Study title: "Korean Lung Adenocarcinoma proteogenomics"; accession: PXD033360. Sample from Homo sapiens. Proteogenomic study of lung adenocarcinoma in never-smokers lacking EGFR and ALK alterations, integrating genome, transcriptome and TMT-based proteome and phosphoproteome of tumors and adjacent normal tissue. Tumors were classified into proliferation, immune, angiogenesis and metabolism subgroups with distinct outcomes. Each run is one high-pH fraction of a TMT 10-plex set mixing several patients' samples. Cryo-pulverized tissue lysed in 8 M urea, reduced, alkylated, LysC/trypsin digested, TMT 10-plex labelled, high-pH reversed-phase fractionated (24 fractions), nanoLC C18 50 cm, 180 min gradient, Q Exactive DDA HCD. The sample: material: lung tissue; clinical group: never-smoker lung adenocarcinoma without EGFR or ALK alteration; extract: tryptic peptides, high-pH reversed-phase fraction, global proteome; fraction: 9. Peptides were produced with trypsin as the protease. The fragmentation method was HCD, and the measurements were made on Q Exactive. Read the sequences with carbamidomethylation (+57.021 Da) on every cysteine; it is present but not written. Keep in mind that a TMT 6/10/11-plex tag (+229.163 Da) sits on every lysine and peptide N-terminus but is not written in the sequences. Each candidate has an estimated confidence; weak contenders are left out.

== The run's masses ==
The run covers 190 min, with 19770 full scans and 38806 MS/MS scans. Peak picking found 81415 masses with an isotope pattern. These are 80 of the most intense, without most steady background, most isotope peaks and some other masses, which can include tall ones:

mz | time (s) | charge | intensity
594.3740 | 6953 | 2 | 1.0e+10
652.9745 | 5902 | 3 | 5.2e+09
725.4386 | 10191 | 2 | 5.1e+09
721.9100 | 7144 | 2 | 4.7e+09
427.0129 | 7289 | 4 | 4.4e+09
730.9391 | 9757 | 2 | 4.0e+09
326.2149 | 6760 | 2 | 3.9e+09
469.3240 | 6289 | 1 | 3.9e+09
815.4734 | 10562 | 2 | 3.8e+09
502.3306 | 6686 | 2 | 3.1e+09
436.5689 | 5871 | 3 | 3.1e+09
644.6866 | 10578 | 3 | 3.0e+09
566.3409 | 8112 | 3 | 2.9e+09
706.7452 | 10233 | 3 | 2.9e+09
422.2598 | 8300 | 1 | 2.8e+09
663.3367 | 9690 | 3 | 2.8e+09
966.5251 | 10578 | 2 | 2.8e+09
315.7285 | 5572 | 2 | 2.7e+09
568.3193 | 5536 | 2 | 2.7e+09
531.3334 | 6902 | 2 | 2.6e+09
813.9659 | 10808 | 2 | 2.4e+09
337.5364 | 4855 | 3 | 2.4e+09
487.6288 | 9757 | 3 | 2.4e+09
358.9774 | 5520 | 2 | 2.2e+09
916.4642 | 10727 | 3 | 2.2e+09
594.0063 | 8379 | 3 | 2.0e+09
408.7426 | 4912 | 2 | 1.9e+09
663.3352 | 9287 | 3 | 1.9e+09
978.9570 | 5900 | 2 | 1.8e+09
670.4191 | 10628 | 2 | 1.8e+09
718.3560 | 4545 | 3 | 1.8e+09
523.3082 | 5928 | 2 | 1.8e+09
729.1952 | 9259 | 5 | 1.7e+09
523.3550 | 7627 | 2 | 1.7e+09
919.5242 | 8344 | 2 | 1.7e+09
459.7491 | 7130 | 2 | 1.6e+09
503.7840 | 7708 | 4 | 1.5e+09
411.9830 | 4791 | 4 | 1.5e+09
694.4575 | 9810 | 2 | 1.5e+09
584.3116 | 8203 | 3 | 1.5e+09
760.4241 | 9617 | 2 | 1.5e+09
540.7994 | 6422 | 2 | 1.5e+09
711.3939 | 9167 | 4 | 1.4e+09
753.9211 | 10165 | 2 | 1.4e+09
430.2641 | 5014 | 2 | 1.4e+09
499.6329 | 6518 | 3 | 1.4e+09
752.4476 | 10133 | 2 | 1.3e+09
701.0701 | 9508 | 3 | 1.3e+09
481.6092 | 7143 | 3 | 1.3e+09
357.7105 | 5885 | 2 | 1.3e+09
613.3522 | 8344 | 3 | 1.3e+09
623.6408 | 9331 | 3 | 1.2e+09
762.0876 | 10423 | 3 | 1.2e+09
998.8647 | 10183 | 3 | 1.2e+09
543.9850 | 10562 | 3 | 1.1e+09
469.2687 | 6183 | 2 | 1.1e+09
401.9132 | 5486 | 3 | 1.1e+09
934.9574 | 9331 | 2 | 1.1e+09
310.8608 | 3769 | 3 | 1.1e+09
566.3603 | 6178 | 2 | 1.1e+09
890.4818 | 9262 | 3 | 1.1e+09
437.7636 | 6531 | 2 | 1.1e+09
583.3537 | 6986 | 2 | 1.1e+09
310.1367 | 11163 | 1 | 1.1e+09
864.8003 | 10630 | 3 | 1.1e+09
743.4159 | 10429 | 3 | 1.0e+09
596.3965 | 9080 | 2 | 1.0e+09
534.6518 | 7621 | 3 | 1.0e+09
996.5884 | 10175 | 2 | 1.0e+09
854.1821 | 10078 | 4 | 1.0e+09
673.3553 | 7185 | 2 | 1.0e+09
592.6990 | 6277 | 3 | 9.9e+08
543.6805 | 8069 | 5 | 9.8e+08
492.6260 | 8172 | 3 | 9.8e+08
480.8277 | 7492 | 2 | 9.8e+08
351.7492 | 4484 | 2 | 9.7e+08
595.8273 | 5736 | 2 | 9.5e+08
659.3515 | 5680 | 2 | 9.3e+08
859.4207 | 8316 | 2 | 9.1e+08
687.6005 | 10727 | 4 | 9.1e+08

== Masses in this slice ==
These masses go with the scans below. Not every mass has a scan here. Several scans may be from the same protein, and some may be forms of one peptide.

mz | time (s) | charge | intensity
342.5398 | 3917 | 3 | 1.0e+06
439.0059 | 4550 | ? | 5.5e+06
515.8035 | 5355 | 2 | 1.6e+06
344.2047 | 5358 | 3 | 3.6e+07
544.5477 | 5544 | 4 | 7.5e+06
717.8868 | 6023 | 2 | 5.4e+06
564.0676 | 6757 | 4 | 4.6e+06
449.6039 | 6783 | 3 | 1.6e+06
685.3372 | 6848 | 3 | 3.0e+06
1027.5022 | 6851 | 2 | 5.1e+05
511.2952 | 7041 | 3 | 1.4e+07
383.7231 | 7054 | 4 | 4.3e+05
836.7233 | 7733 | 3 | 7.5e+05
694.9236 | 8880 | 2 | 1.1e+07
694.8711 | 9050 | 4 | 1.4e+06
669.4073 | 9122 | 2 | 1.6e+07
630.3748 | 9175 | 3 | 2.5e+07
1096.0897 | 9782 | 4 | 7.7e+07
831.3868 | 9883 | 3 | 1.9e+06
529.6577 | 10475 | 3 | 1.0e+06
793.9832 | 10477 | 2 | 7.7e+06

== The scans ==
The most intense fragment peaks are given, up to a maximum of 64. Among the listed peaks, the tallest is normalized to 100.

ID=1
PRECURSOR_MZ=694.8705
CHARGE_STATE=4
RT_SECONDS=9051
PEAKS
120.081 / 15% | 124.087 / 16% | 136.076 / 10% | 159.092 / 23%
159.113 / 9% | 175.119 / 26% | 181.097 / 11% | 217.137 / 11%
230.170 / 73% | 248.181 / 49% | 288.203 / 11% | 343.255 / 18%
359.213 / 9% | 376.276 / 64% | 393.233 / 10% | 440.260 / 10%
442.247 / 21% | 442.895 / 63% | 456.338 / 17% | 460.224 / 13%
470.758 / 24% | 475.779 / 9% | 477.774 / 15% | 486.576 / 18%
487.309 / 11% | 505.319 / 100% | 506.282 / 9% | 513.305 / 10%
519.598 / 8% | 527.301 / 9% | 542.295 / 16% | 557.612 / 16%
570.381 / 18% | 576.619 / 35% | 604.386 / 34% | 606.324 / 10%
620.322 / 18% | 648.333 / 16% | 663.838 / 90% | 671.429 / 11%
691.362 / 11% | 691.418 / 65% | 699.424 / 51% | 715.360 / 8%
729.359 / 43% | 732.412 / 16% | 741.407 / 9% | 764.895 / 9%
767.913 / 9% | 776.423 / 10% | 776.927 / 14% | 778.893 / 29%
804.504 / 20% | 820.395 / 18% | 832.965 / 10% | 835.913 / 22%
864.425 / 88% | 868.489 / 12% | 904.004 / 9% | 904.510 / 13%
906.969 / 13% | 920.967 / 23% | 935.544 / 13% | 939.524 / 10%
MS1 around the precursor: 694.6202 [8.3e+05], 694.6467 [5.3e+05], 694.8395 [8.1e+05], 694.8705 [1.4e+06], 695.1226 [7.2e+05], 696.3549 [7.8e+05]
Identified fragments: [(376.276, "y1"), (505.319, "y2"), (604.386, "y3"), (691.418, "y4"), (804.504, "y5"), (935.544, "y6"), (460.224, "b2"), (477.774, "b4^2+"), (542.295, "b5^2+"), (606.324, "b6^2+"), (663.838, "b7^2+"), (442.895, "b7^3+"), (729.359, "b8^2+"), (486.576, "b8^3+"), (778.893, "b9^2+"), (519.598, "b9^3+"), (835.913, "b10^2+"), (557.612, "b10^3+"), (864.425, "b11^2+"), (576.619, "b11^3+"), (920.967, "b12^2+"), (487.309, "y2-18"), (230.170, "tag ion")]
Candidate peptides: {"DDKHEQDMVNGIMLSVEK picked at isotope +1": "99%"}

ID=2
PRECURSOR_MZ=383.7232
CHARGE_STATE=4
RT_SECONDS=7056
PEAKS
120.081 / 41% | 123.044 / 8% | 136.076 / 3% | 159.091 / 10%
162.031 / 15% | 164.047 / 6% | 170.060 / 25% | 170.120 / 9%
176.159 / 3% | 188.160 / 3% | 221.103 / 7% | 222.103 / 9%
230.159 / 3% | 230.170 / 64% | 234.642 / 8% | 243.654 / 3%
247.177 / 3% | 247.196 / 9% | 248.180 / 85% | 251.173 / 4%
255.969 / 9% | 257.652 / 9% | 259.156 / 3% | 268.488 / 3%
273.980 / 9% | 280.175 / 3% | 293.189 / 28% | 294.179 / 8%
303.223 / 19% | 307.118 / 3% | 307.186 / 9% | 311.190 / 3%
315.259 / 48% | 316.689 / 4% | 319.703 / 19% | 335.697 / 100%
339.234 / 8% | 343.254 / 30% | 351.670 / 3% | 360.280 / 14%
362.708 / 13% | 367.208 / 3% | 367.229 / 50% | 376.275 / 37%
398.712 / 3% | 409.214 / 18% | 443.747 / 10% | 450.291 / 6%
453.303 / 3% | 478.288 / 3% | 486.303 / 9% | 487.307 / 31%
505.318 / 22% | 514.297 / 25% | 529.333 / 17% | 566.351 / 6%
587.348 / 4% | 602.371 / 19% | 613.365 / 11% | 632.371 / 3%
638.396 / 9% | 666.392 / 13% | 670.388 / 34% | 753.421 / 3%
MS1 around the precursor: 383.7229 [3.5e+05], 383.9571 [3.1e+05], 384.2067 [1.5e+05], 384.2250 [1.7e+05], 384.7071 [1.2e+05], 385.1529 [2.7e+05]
Identified fragments: [(376.275, "y1"), (505.318, "y2"), (602.371, "y3"), (367.229, "b1"), (514.297, "b2"), (257.652, "b2^2+"), (613.365, "b3"), (307.186, "b3^2+"), (670.388, "b4"), (335.697, "b4^2+"), (409.214, "b5^2+"), (487.307, "y2-18"), (753.421, "b5-64"), (339.234, "a1"), (486.303, "a2"), (120.081, "immonium F"), (230.170, "tag ion")]
Candidate peptides: {"HFVGM(+15.99)LPEK": "99%"}

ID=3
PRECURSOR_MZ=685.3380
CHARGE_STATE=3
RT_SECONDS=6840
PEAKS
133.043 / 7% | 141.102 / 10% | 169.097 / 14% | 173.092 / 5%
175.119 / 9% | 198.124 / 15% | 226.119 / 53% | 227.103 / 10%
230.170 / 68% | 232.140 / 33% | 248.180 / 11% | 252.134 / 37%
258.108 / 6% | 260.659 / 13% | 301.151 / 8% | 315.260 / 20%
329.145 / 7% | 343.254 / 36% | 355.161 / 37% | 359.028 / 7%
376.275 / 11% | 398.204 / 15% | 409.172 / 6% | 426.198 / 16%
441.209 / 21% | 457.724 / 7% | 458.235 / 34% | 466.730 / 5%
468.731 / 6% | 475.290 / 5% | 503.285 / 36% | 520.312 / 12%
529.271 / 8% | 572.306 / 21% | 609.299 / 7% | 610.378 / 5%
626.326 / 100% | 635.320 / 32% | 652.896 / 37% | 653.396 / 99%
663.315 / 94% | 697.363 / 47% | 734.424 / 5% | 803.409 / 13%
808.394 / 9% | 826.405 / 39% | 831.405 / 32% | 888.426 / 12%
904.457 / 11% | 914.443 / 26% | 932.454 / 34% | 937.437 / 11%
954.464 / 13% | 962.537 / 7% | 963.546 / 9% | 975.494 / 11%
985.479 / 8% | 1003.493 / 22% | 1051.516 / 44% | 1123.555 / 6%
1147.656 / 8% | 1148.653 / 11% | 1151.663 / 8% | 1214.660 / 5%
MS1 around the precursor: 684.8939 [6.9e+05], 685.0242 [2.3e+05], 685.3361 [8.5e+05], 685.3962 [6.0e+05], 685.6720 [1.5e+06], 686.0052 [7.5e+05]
Identified fragments: [(175.119, "y1"), (232.140, "y2"), (458.235, "y4"), (529.271, "y5"), (626.326, "y6"), (697.363, "y7"), (826.405, "y8"), (954.464, "y9"), (1051.516, "y10"), (343.254, "b1"), (503.285, "b2"), (663.315, "b3"), (831.405, "b5"), (932.454, "b6"), (1003.493, "b7"), (441.209, "y4-17"), (609.299, "y6-17"), (808.394, "y8-18"), (937.437, "y9-17"), (468.731, "y9-18^2+"), (914.443, "b6-18"), (985.479, "b7-18"), (315.260, "a1"), (475.290, "a2"), (635.320, "a3"), (803.409, "a5"), (904.457, "a6"), (975.494, "a7"), (141.102, "internal PA-28"), (169.097, "internal PA"), (173.092, "internal AT"), (198.124, "internal PQ-28"), (226.119, "internal PQ"), (227.103, "internal PE"), (258.108, "internal QE"), (329.145, "internal QEA"), (355.161, "internal PQE"), (398.204, "internal TAPQ"), (426.198, "internal APQE"), (133.043, "immonium C(cam)"), (230.170, "tag ion")]
Candidate peptides: {"LCCPATAPQEAPAPEGR": "99%"}

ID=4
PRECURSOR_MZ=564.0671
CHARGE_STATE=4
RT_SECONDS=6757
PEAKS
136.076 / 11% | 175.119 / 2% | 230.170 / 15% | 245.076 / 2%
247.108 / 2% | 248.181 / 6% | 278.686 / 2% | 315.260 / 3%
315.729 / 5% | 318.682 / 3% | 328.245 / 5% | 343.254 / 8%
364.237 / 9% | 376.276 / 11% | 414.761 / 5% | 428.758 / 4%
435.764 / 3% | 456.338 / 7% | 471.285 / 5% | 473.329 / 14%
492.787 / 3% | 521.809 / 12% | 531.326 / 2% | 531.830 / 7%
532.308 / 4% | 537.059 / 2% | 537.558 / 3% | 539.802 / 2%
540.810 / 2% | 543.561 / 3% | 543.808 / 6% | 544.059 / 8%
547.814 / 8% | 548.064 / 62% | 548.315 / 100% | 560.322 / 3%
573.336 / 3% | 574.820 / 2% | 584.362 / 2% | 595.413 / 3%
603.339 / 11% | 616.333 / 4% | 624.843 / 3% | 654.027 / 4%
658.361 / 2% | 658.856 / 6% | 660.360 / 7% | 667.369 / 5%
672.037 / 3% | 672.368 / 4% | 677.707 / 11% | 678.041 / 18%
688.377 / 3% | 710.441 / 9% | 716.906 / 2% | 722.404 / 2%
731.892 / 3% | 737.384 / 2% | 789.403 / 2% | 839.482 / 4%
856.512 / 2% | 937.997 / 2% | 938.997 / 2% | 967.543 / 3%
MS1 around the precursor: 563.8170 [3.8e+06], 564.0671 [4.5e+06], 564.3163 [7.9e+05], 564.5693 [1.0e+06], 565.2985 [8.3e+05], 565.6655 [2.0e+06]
Identified fragments: [(376.276, "y1"), (473.329, "y2"), (343.254, "b1"), (456.338, "b2"), (364.237, "b4^2+"), (856.512, "b5"), (428.758, "b5^2+"), (492.787, "b6^2+"), (624.843, "b8^2+"), (660.360, "b9^2+"), (716.906, "b10^2+"), (603.339, "y3-17"), (595.413, "b3-17"), (710.441, "b4-17"), (839.482, "b5-17"), (967.543, "b6-17"), (616.333, "b8-17^2+"), (315.260, "a1"), (548.064, "prec-64^4+"), (136.076, "immonium Y"), (230.170, "tag ion"), (548.315, "prec-64^4+ M+1")]
Candidate peptides: {"IIRDEQYTALSNM(+15.99)PK": "90%"}

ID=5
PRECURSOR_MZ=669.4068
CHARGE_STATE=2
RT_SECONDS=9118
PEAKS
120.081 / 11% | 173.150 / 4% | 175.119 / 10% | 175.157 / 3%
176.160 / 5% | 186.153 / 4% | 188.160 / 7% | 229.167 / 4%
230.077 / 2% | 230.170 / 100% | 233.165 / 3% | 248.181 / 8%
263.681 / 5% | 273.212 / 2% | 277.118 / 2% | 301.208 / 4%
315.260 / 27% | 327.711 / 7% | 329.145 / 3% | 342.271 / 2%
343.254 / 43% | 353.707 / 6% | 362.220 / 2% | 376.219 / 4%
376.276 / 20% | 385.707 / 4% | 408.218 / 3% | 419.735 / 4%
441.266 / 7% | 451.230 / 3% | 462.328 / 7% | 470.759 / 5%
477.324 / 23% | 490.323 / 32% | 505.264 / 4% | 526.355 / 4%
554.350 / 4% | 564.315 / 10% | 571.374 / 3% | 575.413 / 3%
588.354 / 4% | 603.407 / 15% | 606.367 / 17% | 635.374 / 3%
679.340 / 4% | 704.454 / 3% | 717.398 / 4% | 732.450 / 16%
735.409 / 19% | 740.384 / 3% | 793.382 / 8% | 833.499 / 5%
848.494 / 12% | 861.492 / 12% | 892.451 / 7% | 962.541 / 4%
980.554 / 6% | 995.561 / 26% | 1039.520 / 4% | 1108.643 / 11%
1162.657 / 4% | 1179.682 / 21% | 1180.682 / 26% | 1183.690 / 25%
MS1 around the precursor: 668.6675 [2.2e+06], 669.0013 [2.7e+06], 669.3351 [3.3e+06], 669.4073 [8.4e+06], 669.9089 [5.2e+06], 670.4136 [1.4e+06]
Identified fragments: [(376.276, "y1"), (477.324, "y2"), (606.367, "y3"), (735.409, "y4"), (848.494, "y5"), (995.561, "y6"), (343.254, "b1"), (490.323, "b2"), (603.407, "b3"), (732.450, "b4"), (861.492, "b5"), (962.541, "b6"), (588.354, "y3-18"), (717.398, "y4-18"), (315.260, "a1"), (462.328, "a2"), (575.413, "a3"), (704.454, "a4"), (833.499, "a5"), (120.081, "immonium F"), (230.170, "tag ion")]
Candidate peptides: {"LFLEETK": "99%"}

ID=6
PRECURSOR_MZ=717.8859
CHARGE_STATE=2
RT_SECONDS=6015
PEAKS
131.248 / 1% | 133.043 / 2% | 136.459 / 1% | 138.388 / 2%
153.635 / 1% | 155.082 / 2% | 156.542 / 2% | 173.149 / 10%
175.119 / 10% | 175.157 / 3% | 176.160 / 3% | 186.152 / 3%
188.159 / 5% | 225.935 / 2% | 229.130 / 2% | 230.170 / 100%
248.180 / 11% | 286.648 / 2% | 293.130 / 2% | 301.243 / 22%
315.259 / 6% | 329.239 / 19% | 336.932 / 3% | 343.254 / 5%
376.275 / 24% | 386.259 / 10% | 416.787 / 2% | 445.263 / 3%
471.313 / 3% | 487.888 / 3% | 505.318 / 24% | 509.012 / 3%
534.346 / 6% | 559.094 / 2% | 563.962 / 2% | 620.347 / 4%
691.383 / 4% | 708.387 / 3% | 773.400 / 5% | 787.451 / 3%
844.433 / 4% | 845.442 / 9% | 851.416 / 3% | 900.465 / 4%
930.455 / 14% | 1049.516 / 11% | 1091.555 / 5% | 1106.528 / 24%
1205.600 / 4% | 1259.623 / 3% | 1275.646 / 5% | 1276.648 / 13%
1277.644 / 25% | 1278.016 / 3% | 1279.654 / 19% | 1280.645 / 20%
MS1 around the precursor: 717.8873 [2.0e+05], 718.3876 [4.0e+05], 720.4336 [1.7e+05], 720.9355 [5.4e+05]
Identified fragments: [(376.275, "y1"), (505.318, "y2"), (620.347, "y3"), (691.383, "y4"), (851.416, "y5"), (1049.516, "y7"), (1106.528, "y8"), (329.239, "b1"), (386.259, "b2"), (930.455, "b7"), (301.243, "a1"), (133.043, "immonium C(cam)"), (230.170, "tag ion")]
Candidate peptides: {"VGPTCADEK": "99%"}

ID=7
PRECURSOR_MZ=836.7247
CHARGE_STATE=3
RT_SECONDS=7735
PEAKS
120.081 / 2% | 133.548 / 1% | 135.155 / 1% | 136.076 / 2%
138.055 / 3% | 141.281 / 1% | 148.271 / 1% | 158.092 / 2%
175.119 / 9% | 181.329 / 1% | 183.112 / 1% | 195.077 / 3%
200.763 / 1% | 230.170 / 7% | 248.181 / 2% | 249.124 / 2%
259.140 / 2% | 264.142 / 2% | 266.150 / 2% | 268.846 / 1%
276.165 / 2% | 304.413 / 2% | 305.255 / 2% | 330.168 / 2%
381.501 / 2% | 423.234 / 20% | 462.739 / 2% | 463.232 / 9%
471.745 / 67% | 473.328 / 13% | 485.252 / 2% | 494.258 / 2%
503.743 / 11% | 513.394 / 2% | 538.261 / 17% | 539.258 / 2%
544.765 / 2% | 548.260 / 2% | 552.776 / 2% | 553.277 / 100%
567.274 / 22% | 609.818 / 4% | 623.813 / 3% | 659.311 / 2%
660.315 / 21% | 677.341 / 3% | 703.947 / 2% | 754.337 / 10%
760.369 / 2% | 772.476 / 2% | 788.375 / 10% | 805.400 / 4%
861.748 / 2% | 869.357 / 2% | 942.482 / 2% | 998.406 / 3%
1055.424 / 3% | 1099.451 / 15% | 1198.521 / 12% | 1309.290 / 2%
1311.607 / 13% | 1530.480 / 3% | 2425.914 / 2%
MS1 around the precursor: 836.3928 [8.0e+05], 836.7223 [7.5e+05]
Identified fragments: [(175.119, "y1"), (276.165, "y2"), (423.234, "y3"), (538.261, "y4"), (754.337, "y6"), (869.357, "y7"), (998.406, "y8"), (1099.451, "y9"), (1198.521, "y10"), (1311.607, "y11"), (660.315, "b4"), (788.375, "b5"), (158.092, "y1-17"), (259.140, "y2-17"), (330.168, "internal VTE"), (120.081, "immonium F"), (136.076, "immonium Y"), (230.170, "tag ion")]
Candidate peptides: {"NNSDQM(+15.99)VYIVTEDTDDFTR": "90%"}

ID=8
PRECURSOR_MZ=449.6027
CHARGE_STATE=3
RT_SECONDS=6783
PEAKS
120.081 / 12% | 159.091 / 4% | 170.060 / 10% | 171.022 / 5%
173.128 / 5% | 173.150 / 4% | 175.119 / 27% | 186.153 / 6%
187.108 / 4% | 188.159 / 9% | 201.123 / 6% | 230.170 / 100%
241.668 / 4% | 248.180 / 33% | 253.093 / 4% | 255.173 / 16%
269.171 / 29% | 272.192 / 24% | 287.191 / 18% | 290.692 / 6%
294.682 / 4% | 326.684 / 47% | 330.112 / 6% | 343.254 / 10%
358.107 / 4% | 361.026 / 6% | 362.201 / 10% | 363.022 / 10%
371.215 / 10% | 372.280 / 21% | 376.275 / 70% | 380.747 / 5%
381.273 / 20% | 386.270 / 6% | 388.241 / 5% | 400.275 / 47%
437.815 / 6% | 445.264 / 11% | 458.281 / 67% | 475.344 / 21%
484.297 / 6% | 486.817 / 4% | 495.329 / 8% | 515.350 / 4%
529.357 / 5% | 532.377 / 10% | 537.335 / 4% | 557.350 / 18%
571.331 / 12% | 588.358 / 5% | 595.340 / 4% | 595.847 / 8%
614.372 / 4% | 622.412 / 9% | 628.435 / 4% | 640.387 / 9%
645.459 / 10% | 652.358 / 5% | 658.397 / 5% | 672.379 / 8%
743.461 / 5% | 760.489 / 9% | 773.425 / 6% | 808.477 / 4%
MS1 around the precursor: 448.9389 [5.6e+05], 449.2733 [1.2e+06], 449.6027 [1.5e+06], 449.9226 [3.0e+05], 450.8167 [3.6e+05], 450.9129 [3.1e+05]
Identified fragments: [(175.119, "y1"), (388.241, "y3"), (588.358, "y5"), (294.682, "y5^2+"), (445.264, "y8^2+"), (343.254, "b1"), (458.281, "b2"), (557.350, "b3"), (658.397, "b4"), (371.215, "y3-17"), (484.297, "y4-17"), (571.331, "y5-17"), (672.379, "y6-17"), (773.425, "y7-17"), (640.387, "b4-18"), (529.357, "a3"), (230.170, "tag ion")]
Candidate peptides: {"LDVTTSIGRR": "99%"}
Probably co-isolated: GIHDAFVK, charge 3, m/z 448.94; its peaks: y1 376.275, b2 400.275, y2 475.344, b3 537.335, y3 622.412, b4 652.358, y5 808.477

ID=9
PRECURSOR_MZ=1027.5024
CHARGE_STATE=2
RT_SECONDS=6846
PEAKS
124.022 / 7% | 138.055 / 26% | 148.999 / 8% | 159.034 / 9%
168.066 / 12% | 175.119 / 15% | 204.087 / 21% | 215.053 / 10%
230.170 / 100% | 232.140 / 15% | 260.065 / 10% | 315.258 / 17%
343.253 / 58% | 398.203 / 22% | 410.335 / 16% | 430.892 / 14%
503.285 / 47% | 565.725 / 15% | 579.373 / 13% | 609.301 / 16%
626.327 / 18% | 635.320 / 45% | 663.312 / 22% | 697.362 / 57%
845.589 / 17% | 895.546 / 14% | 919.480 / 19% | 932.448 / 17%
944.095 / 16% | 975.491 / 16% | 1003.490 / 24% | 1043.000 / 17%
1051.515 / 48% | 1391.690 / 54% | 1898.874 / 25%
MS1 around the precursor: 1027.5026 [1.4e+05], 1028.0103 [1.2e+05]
Same neutral mass as scan 3, at another charge and at about the same time. Shared peaks include scan 3's b3, b6, b7, y1, y2, y6, y7 and y10.
Identified fragments: [(175.119, "y1"), (232.140, "y2"), (626.327, "y6"), (697.362, "y7"), (1051.515, "y10"), (1391.690, "y14"), (343.253, "b1"), (503.285, "b2"), (663.312, "b3"), (932.448, "b6"), (1003.490, "b7"), (609.301, "y6-17"), (315.258, "a1"), (635.320, "a3"), (975.491, "a7"), (398.203, "internal TAPQ"), (230.170, "tag ion")]
Candidate peptides: {"LCCPATAPQEAPAPEGR": "99%"}

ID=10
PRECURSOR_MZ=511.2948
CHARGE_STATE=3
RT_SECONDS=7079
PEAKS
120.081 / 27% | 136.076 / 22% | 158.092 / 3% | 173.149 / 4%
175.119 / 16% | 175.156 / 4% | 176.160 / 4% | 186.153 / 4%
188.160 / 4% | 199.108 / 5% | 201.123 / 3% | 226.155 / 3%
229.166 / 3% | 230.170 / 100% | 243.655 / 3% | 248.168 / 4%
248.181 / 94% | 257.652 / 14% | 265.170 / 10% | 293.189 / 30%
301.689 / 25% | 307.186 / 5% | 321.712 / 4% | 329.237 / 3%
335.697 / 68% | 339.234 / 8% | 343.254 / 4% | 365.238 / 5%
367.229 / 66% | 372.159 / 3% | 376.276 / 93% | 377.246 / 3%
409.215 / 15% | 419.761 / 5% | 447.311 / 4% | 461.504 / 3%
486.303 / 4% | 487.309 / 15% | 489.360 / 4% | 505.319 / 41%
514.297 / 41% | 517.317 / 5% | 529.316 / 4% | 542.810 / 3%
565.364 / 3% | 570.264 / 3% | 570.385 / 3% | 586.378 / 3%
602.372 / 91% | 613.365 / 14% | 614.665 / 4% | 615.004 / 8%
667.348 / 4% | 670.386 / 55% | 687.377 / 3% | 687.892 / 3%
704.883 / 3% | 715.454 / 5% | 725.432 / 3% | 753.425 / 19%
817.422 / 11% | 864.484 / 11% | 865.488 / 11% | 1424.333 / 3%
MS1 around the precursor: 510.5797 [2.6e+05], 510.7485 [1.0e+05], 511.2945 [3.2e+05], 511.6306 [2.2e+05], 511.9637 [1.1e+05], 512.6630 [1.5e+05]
The same neutral mass as scan 2, in a different charge state and at about the same time. Shared peaks include scan 2's b3, b3^2+, b4, b4^2+, b5^2+, y1, y2 and y3.
Identified fragments: [(376.276, "y1"), (505.319, "y2"), (602.372, "y3"), (301.689, "y3^2+"), (715.454, "y4"), (367.229, "b1"), (514.297, "b2"), (257.652, "b2^2+"), (613.365, "b3"), (307.186, "b3^2+"), (670.386, "b4"), (335.697, "b4^2+"), (817.422, "b5"), (409.215, "b5^2+"), (487.309, "y2-18"), (753.425, "b5-64"), (339.234, "a1"), (486.303, "a2"), (120.081, "immonium F"), (230.170, "tag ion")]
Candidate peptides: {"HFVGM(+15.99)LPEK": "99%"}

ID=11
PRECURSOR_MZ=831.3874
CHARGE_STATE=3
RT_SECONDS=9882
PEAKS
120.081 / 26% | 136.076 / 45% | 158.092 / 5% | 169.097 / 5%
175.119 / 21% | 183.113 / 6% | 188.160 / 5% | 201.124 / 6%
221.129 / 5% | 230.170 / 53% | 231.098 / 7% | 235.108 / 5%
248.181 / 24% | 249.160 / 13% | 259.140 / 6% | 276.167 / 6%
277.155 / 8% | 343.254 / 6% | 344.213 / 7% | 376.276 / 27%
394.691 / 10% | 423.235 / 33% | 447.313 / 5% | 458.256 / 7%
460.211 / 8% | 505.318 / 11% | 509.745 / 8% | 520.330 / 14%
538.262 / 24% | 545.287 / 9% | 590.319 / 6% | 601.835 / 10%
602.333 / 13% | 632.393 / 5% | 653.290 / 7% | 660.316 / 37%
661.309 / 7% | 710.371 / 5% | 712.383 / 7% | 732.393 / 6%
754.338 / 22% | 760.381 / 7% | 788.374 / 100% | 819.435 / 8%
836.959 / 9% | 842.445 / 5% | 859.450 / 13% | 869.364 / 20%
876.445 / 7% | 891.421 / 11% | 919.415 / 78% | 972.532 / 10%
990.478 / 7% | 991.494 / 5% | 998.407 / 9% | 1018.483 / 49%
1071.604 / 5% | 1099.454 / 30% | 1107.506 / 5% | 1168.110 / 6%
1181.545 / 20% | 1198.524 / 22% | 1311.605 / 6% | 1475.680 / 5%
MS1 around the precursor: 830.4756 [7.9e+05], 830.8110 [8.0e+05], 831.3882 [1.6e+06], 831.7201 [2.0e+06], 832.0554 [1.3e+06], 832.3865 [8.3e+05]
Against scan 7, the neutral mass is about 16.01 Da lighter. Recurring here: scan 7's y3, y4, y6, y7, y8, y9, y10 and y11.
Identified fragments: [(175.119, "y1"), (276.167, "y2"), (423.235, "y3"), (538.262, "y4"), (653.290, "y5"), (754.338, "y6"), (869.364, "y7"), (998.407, "y8"), (1099.454, "y9"), (1198.524, "y10"), (1311.605, "y11"), (344.213, "b1"), (458.256, "b2"), (545.287, "b3"), (660.316, "b4"), (788.374, "b5"), (919.415, "b6"), (1018.483, "b7"), (1181.545, "b8"), (158.092, "y1-17"), (259.140, "y2-17"), (760.381, "a5"), (891.421, "a6"), (183.113, "internal VT-18"), (201.124, "internal VT"), (231.098, "internal TE"), (249.160, "internal YI-28"), (277.155, "internal YI"), (120.081, "immonium F"), (136.076, "immonium Y"), (230.170, "tag ion")]
Candidate peptides: {"NNSDQMVYIVTEDTDDFTR": "99%"}

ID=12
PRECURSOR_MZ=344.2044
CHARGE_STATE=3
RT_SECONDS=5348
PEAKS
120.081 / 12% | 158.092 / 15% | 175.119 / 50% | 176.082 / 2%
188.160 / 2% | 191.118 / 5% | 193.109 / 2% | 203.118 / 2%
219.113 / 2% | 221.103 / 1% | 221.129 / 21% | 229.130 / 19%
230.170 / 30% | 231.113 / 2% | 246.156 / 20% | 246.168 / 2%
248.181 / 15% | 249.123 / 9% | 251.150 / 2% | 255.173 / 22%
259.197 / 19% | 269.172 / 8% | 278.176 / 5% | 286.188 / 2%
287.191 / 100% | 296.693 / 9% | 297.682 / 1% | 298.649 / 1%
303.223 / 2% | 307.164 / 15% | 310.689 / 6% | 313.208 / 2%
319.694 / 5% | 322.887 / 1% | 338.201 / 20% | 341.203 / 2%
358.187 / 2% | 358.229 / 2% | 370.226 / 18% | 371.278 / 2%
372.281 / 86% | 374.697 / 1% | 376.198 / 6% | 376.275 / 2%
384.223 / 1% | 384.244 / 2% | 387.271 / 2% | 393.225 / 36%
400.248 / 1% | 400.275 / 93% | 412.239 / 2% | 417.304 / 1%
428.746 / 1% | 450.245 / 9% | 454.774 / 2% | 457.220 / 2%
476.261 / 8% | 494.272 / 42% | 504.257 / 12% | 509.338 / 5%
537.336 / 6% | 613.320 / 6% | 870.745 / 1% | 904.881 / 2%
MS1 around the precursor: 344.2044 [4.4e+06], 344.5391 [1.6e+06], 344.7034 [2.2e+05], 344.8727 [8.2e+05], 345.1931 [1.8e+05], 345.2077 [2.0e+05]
Identified fragments: [(175.119, "y1"), (246.156, "y2"), (393.225, "y3"), (494.272, "y4"), (287.191, "b1"), (400.275, "b2"), (537.336, "b3"), (269.172, "b3^2+"), (319.694, "b4^2+"), (428.746, "b6^2+"), (158.092, "y1-17"), (229.130, "y2-17"), (376.198, "y3-17"), (476.261, "y4-18"), (613.320, "y5-18"), (307.164, "y5-18^2+"), (310.689, "b4-18^2+"), (384.223, "b5-18^2+"), (259.197, "a1"), (372.281, "a2"), (509.338, "a3"), (338.201, "prec-18^3+"), (191.118, "internal FA-28"), (219.113, "internal FA"), (221.129, "internal TF-28"), (231.113, "internal TF-18"), (249.123, "internal TF"), (251.150, "internal LH"), (457.220, "internal HTFA"), (120.081, "immonium F"), (230.170, "tag ion")]
Candidate peptides: {"GLHTFAR": "99%"}

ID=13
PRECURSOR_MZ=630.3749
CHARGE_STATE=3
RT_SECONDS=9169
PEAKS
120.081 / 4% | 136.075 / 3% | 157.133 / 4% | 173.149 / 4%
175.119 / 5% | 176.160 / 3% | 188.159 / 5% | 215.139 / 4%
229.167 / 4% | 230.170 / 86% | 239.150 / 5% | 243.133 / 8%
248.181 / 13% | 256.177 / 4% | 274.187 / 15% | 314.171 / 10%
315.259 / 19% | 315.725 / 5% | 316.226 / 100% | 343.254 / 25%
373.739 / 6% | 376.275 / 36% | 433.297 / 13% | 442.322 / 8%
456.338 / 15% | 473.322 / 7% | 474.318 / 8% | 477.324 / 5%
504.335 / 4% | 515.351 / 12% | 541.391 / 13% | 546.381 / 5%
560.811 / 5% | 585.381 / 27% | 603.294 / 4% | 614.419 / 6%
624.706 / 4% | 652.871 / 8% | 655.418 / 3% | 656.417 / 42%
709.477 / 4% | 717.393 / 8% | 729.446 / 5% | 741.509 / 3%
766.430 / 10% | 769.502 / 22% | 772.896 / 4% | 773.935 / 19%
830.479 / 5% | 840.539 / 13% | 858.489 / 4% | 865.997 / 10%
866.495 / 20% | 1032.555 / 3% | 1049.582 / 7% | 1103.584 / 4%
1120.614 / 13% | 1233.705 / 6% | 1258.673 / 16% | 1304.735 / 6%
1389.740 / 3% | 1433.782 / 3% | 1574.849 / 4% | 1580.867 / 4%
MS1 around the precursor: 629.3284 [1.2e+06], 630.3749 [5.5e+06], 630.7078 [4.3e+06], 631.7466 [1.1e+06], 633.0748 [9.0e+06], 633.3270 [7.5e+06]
Identified fragments: [(376.275, "y1"), (316.226, "y3^2+"), (373.739, "y4^2+"), (1049.582, "y7"), (1120.614, "y8"), (560.811, "y8^2+"), (1233.705, "y9"), (1304.735, "y10"), (652.871, "y10^2+"), (1433.782, "y11"), (717.393, "y11^2+"), (773.935, "y12^2+"), (343.254, "b1"), (456.338, "b2"), (585.381, "b3"), (656.417, "b4"), (769.502, "b5"), (840.539, "b6"), (1258.673, "b10"), (515.351, "y2-17"), (614.419, "y3-17"), (729.446, "y4-17"), (858.489, "y5-17"), (1032.555, "y7-17"), (1103.584, "y8-17"), (315.259, "a1"), (741.509, "a5"), (624.706, "prec-17^3+"), (215.139, "internal LE-28"), (243.133, "internal LE"), (256.177, "internal VR"), (314.171, "internal LEA"), (230.170, "tag ion")]
Candidate peptides: {"ILEALASSEDVRK": "99%"}

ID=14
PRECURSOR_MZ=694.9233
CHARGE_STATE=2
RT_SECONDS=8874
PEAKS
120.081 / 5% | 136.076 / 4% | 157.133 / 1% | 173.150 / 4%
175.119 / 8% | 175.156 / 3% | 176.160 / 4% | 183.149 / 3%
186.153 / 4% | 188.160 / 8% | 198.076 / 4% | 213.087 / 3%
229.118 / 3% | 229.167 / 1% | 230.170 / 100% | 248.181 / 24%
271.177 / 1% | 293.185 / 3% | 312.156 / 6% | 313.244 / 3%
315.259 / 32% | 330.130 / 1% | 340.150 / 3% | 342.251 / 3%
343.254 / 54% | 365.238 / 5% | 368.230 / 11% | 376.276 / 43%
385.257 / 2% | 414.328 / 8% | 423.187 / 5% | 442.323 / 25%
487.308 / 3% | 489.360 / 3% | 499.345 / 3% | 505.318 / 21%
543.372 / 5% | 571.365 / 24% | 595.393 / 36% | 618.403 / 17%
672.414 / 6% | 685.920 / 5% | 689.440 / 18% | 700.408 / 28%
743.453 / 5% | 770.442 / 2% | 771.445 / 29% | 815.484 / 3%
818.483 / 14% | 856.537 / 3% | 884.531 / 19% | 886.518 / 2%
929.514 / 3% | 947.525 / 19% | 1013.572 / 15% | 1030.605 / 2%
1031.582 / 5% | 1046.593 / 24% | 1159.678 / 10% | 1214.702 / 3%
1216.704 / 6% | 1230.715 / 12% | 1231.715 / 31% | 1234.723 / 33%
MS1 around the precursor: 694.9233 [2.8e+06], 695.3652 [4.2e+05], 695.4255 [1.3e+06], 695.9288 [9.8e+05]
Identified fragments: [(376.276, "y1"), (505.318, "y2"), (618.403, "y3"), (689.440, "y4"), (818.483, "y5"), (947.525, "y6"), (1046.593, "y7"), (343.254, "b1"), (442.323, "b2"), (571.365, "b3"), (700.408, "b4"), (771.445, "b5"), (884.531, "b6"), (1013.572, "b7"), (487.308, "y2-18"), (672.414, "y4-17"), (929.514, "y6-18"), (315.259, "a1"), (414.328, "a2"), (543.372, "a3"), (743.453, "a5"), (856.537, "a6"), (685.920, "prec-18^2+"), (229.118, "internal VE"), (330.130, "internal EEA"), (230.170, "tag ion")]
Candidate peptides: {"LVEEALEK": "99%"}

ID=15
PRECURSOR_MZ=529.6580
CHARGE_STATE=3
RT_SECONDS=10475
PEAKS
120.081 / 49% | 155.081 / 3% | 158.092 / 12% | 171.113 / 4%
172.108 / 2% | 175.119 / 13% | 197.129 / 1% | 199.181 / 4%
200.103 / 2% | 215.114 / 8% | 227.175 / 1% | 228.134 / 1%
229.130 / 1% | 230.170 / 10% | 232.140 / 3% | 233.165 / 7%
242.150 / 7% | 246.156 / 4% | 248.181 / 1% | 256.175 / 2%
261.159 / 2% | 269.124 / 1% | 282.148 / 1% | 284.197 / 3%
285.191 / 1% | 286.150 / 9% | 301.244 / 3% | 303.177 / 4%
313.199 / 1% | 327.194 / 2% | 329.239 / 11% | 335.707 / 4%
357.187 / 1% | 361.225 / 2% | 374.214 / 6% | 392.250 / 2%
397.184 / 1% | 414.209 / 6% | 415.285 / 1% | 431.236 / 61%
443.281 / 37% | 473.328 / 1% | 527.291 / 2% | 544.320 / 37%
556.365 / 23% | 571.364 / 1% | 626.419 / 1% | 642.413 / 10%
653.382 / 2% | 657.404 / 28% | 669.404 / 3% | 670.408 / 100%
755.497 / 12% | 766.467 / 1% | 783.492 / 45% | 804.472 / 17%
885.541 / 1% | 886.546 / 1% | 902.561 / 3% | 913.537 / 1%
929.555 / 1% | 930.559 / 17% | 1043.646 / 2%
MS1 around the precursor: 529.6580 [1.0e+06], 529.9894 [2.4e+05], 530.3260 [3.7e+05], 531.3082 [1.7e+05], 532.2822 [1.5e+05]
Identified fragments: [(175.119, "y1"), (232.140, "y2"), (303.177, "y3"), (374.214, "y4"), (431.236, "y5"), (544.320, "y6"), (657.404, "y7"), (804.472, "y8"), (329.239, "b1"), (443.281, "b2"), (556.365, "b3"), (670.408, "b4"), (783.492, "b5"), (930.559, "b6"), (1043.646, "b7"), (158.092, "y1-17"), (215.114, "y2-17"), (286.150, "y3-17"), (357.187, "y4-17"), (414.209, "y5-17"), (527.291, "y6-17"), (653.382, "b4-17"), (766.467, "b5-17"), (913.537, "b6-17"), (301.244, "a1"), (415.285, "a2"), (642.413, "a4"), (755.497, "a5"), (902.561, "a6"), (171.113, "internal LG"), (199.181, "internal LL-28"), (200.103, "internal GAA"), (227.175, "internal LL"), (228.134, "internal NL"), (233.165, "internal IF-28"), (242.150, "internal LGA"), (261.159, "internal IF"), (284.197, "internal LLG"), (120.081, "immonium F"), (230.170, "tag ion")]
Candidate peptides: {"VNLNIFLLGAAGR": "99%"}

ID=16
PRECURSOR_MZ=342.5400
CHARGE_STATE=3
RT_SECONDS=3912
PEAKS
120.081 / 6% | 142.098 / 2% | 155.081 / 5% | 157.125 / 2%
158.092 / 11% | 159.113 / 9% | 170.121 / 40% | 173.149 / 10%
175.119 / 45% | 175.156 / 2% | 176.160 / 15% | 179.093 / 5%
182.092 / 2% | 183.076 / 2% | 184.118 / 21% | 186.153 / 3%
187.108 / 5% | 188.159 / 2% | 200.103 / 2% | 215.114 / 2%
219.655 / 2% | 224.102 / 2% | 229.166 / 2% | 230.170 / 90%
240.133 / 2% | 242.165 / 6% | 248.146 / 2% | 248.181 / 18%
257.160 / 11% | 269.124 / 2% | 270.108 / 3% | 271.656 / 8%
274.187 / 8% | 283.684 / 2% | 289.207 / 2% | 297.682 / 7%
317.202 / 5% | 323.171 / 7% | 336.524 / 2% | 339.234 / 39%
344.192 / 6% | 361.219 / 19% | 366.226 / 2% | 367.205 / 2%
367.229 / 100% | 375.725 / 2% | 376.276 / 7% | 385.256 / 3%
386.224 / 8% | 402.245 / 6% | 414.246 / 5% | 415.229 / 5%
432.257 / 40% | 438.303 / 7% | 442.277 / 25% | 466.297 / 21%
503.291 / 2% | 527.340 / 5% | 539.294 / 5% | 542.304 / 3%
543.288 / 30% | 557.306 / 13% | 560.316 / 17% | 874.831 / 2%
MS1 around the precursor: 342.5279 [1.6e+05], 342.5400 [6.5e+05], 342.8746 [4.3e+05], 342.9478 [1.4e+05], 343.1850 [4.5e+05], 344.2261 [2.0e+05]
Identified fragments: [(175.119, "y1"), (432.257, "y4"), (560.316, "y5"), (367.229, "b1"), (184.118, "b1^2+"), (466.297, "b2"), (297.682, "b3^2+"), (158.092, "y1-17"), (215.114, "y2-17"), (414.246, "y4-18"), (415.229, "y4-17"), (542.304, "y5-18"), (543.288, "y5-17"), (271.656, "y5-18^2+"), (339.234, "a1"), (438.303, "a2"), (230.170, "tag ion")]
Candidate peptides: {"HVQVTGR": "35%", "none of these": "65%"}

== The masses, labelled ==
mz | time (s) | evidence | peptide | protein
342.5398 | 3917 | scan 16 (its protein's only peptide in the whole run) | HVQVTGR (only a guess) | FGF17, if the peptide is right (rests on one peptide)
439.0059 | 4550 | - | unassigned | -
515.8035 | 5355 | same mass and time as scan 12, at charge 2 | GLHTFAR | AGRN
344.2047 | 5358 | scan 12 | GLHTFAR | AGRN
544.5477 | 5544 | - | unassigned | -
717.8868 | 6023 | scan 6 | VGPTCADEK | AGRN
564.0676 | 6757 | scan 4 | IIRDEQYTALSNM(+15.99)PK | LNPEP
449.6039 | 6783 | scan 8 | LDVTTSIGRR | APOB
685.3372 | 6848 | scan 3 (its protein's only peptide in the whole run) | LCCPATAPQEAPAPEGR | ZNF428 (rests on one peptide)
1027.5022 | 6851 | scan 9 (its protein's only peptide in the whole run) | LCCPATAPQEAPAPEGR | ZNF428 (rests on one peptide)
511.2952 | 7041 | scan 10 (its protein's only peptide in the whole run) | HFVGM(+15.99)LPEK | DSTN (rests on one peptide)
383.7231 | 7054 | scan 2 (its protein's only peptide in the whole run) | HFVGM(+15.99)LPEK | DSTN (rests on one peptide)
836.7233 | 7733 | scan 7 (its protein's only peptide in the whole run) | NNSDQM(+15.99)VYIVTEDTDDFTR | PLSCR4 (rests on one peptide)
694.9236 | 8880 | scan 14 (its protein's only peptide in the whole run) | LVEEALEK | IFIT2 (rests on one peptide)
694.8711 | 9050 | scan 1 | DDKHEQDMVNGIMLSVEK picked at isotope +1 | APOB
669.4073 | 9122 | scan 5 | LFLEETK | APOB
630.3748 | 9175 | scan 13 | ILEALASSEDVRK | LNPEP
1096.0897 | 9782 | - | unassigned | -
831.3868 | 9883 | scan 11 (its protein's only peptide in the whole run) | NNSDQMVYIVTEDTDDFTR | PLSCR4 (rests on one peptide)
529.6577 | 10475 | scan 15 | VNLNIFLLGAAGR | PROM1
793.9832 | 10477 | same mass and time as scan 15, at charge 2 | VNLNIFLLGAAGR | PROM1

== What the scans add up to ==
- Scans 1, 5 and 8: 3 peptides of Apolipoprotein B-100 (APOB, P04114). These scans cover residues 743-760, 2468-2474 and 3690-3699 of its 4563 residues.
- Scans 4 and 13: 2 peptides of Leucyl-cystinyl aminopeptidase (LNPEP, Q9UIQ6). These scans cover residues 319-333 and 893-905 of its 1025 residues.
- Scans 6 and 12: 2 peptides of Agrin (AGRN, O00468). These scans cover residues 1581-1589 and 1650-1656 of its 2068 residues.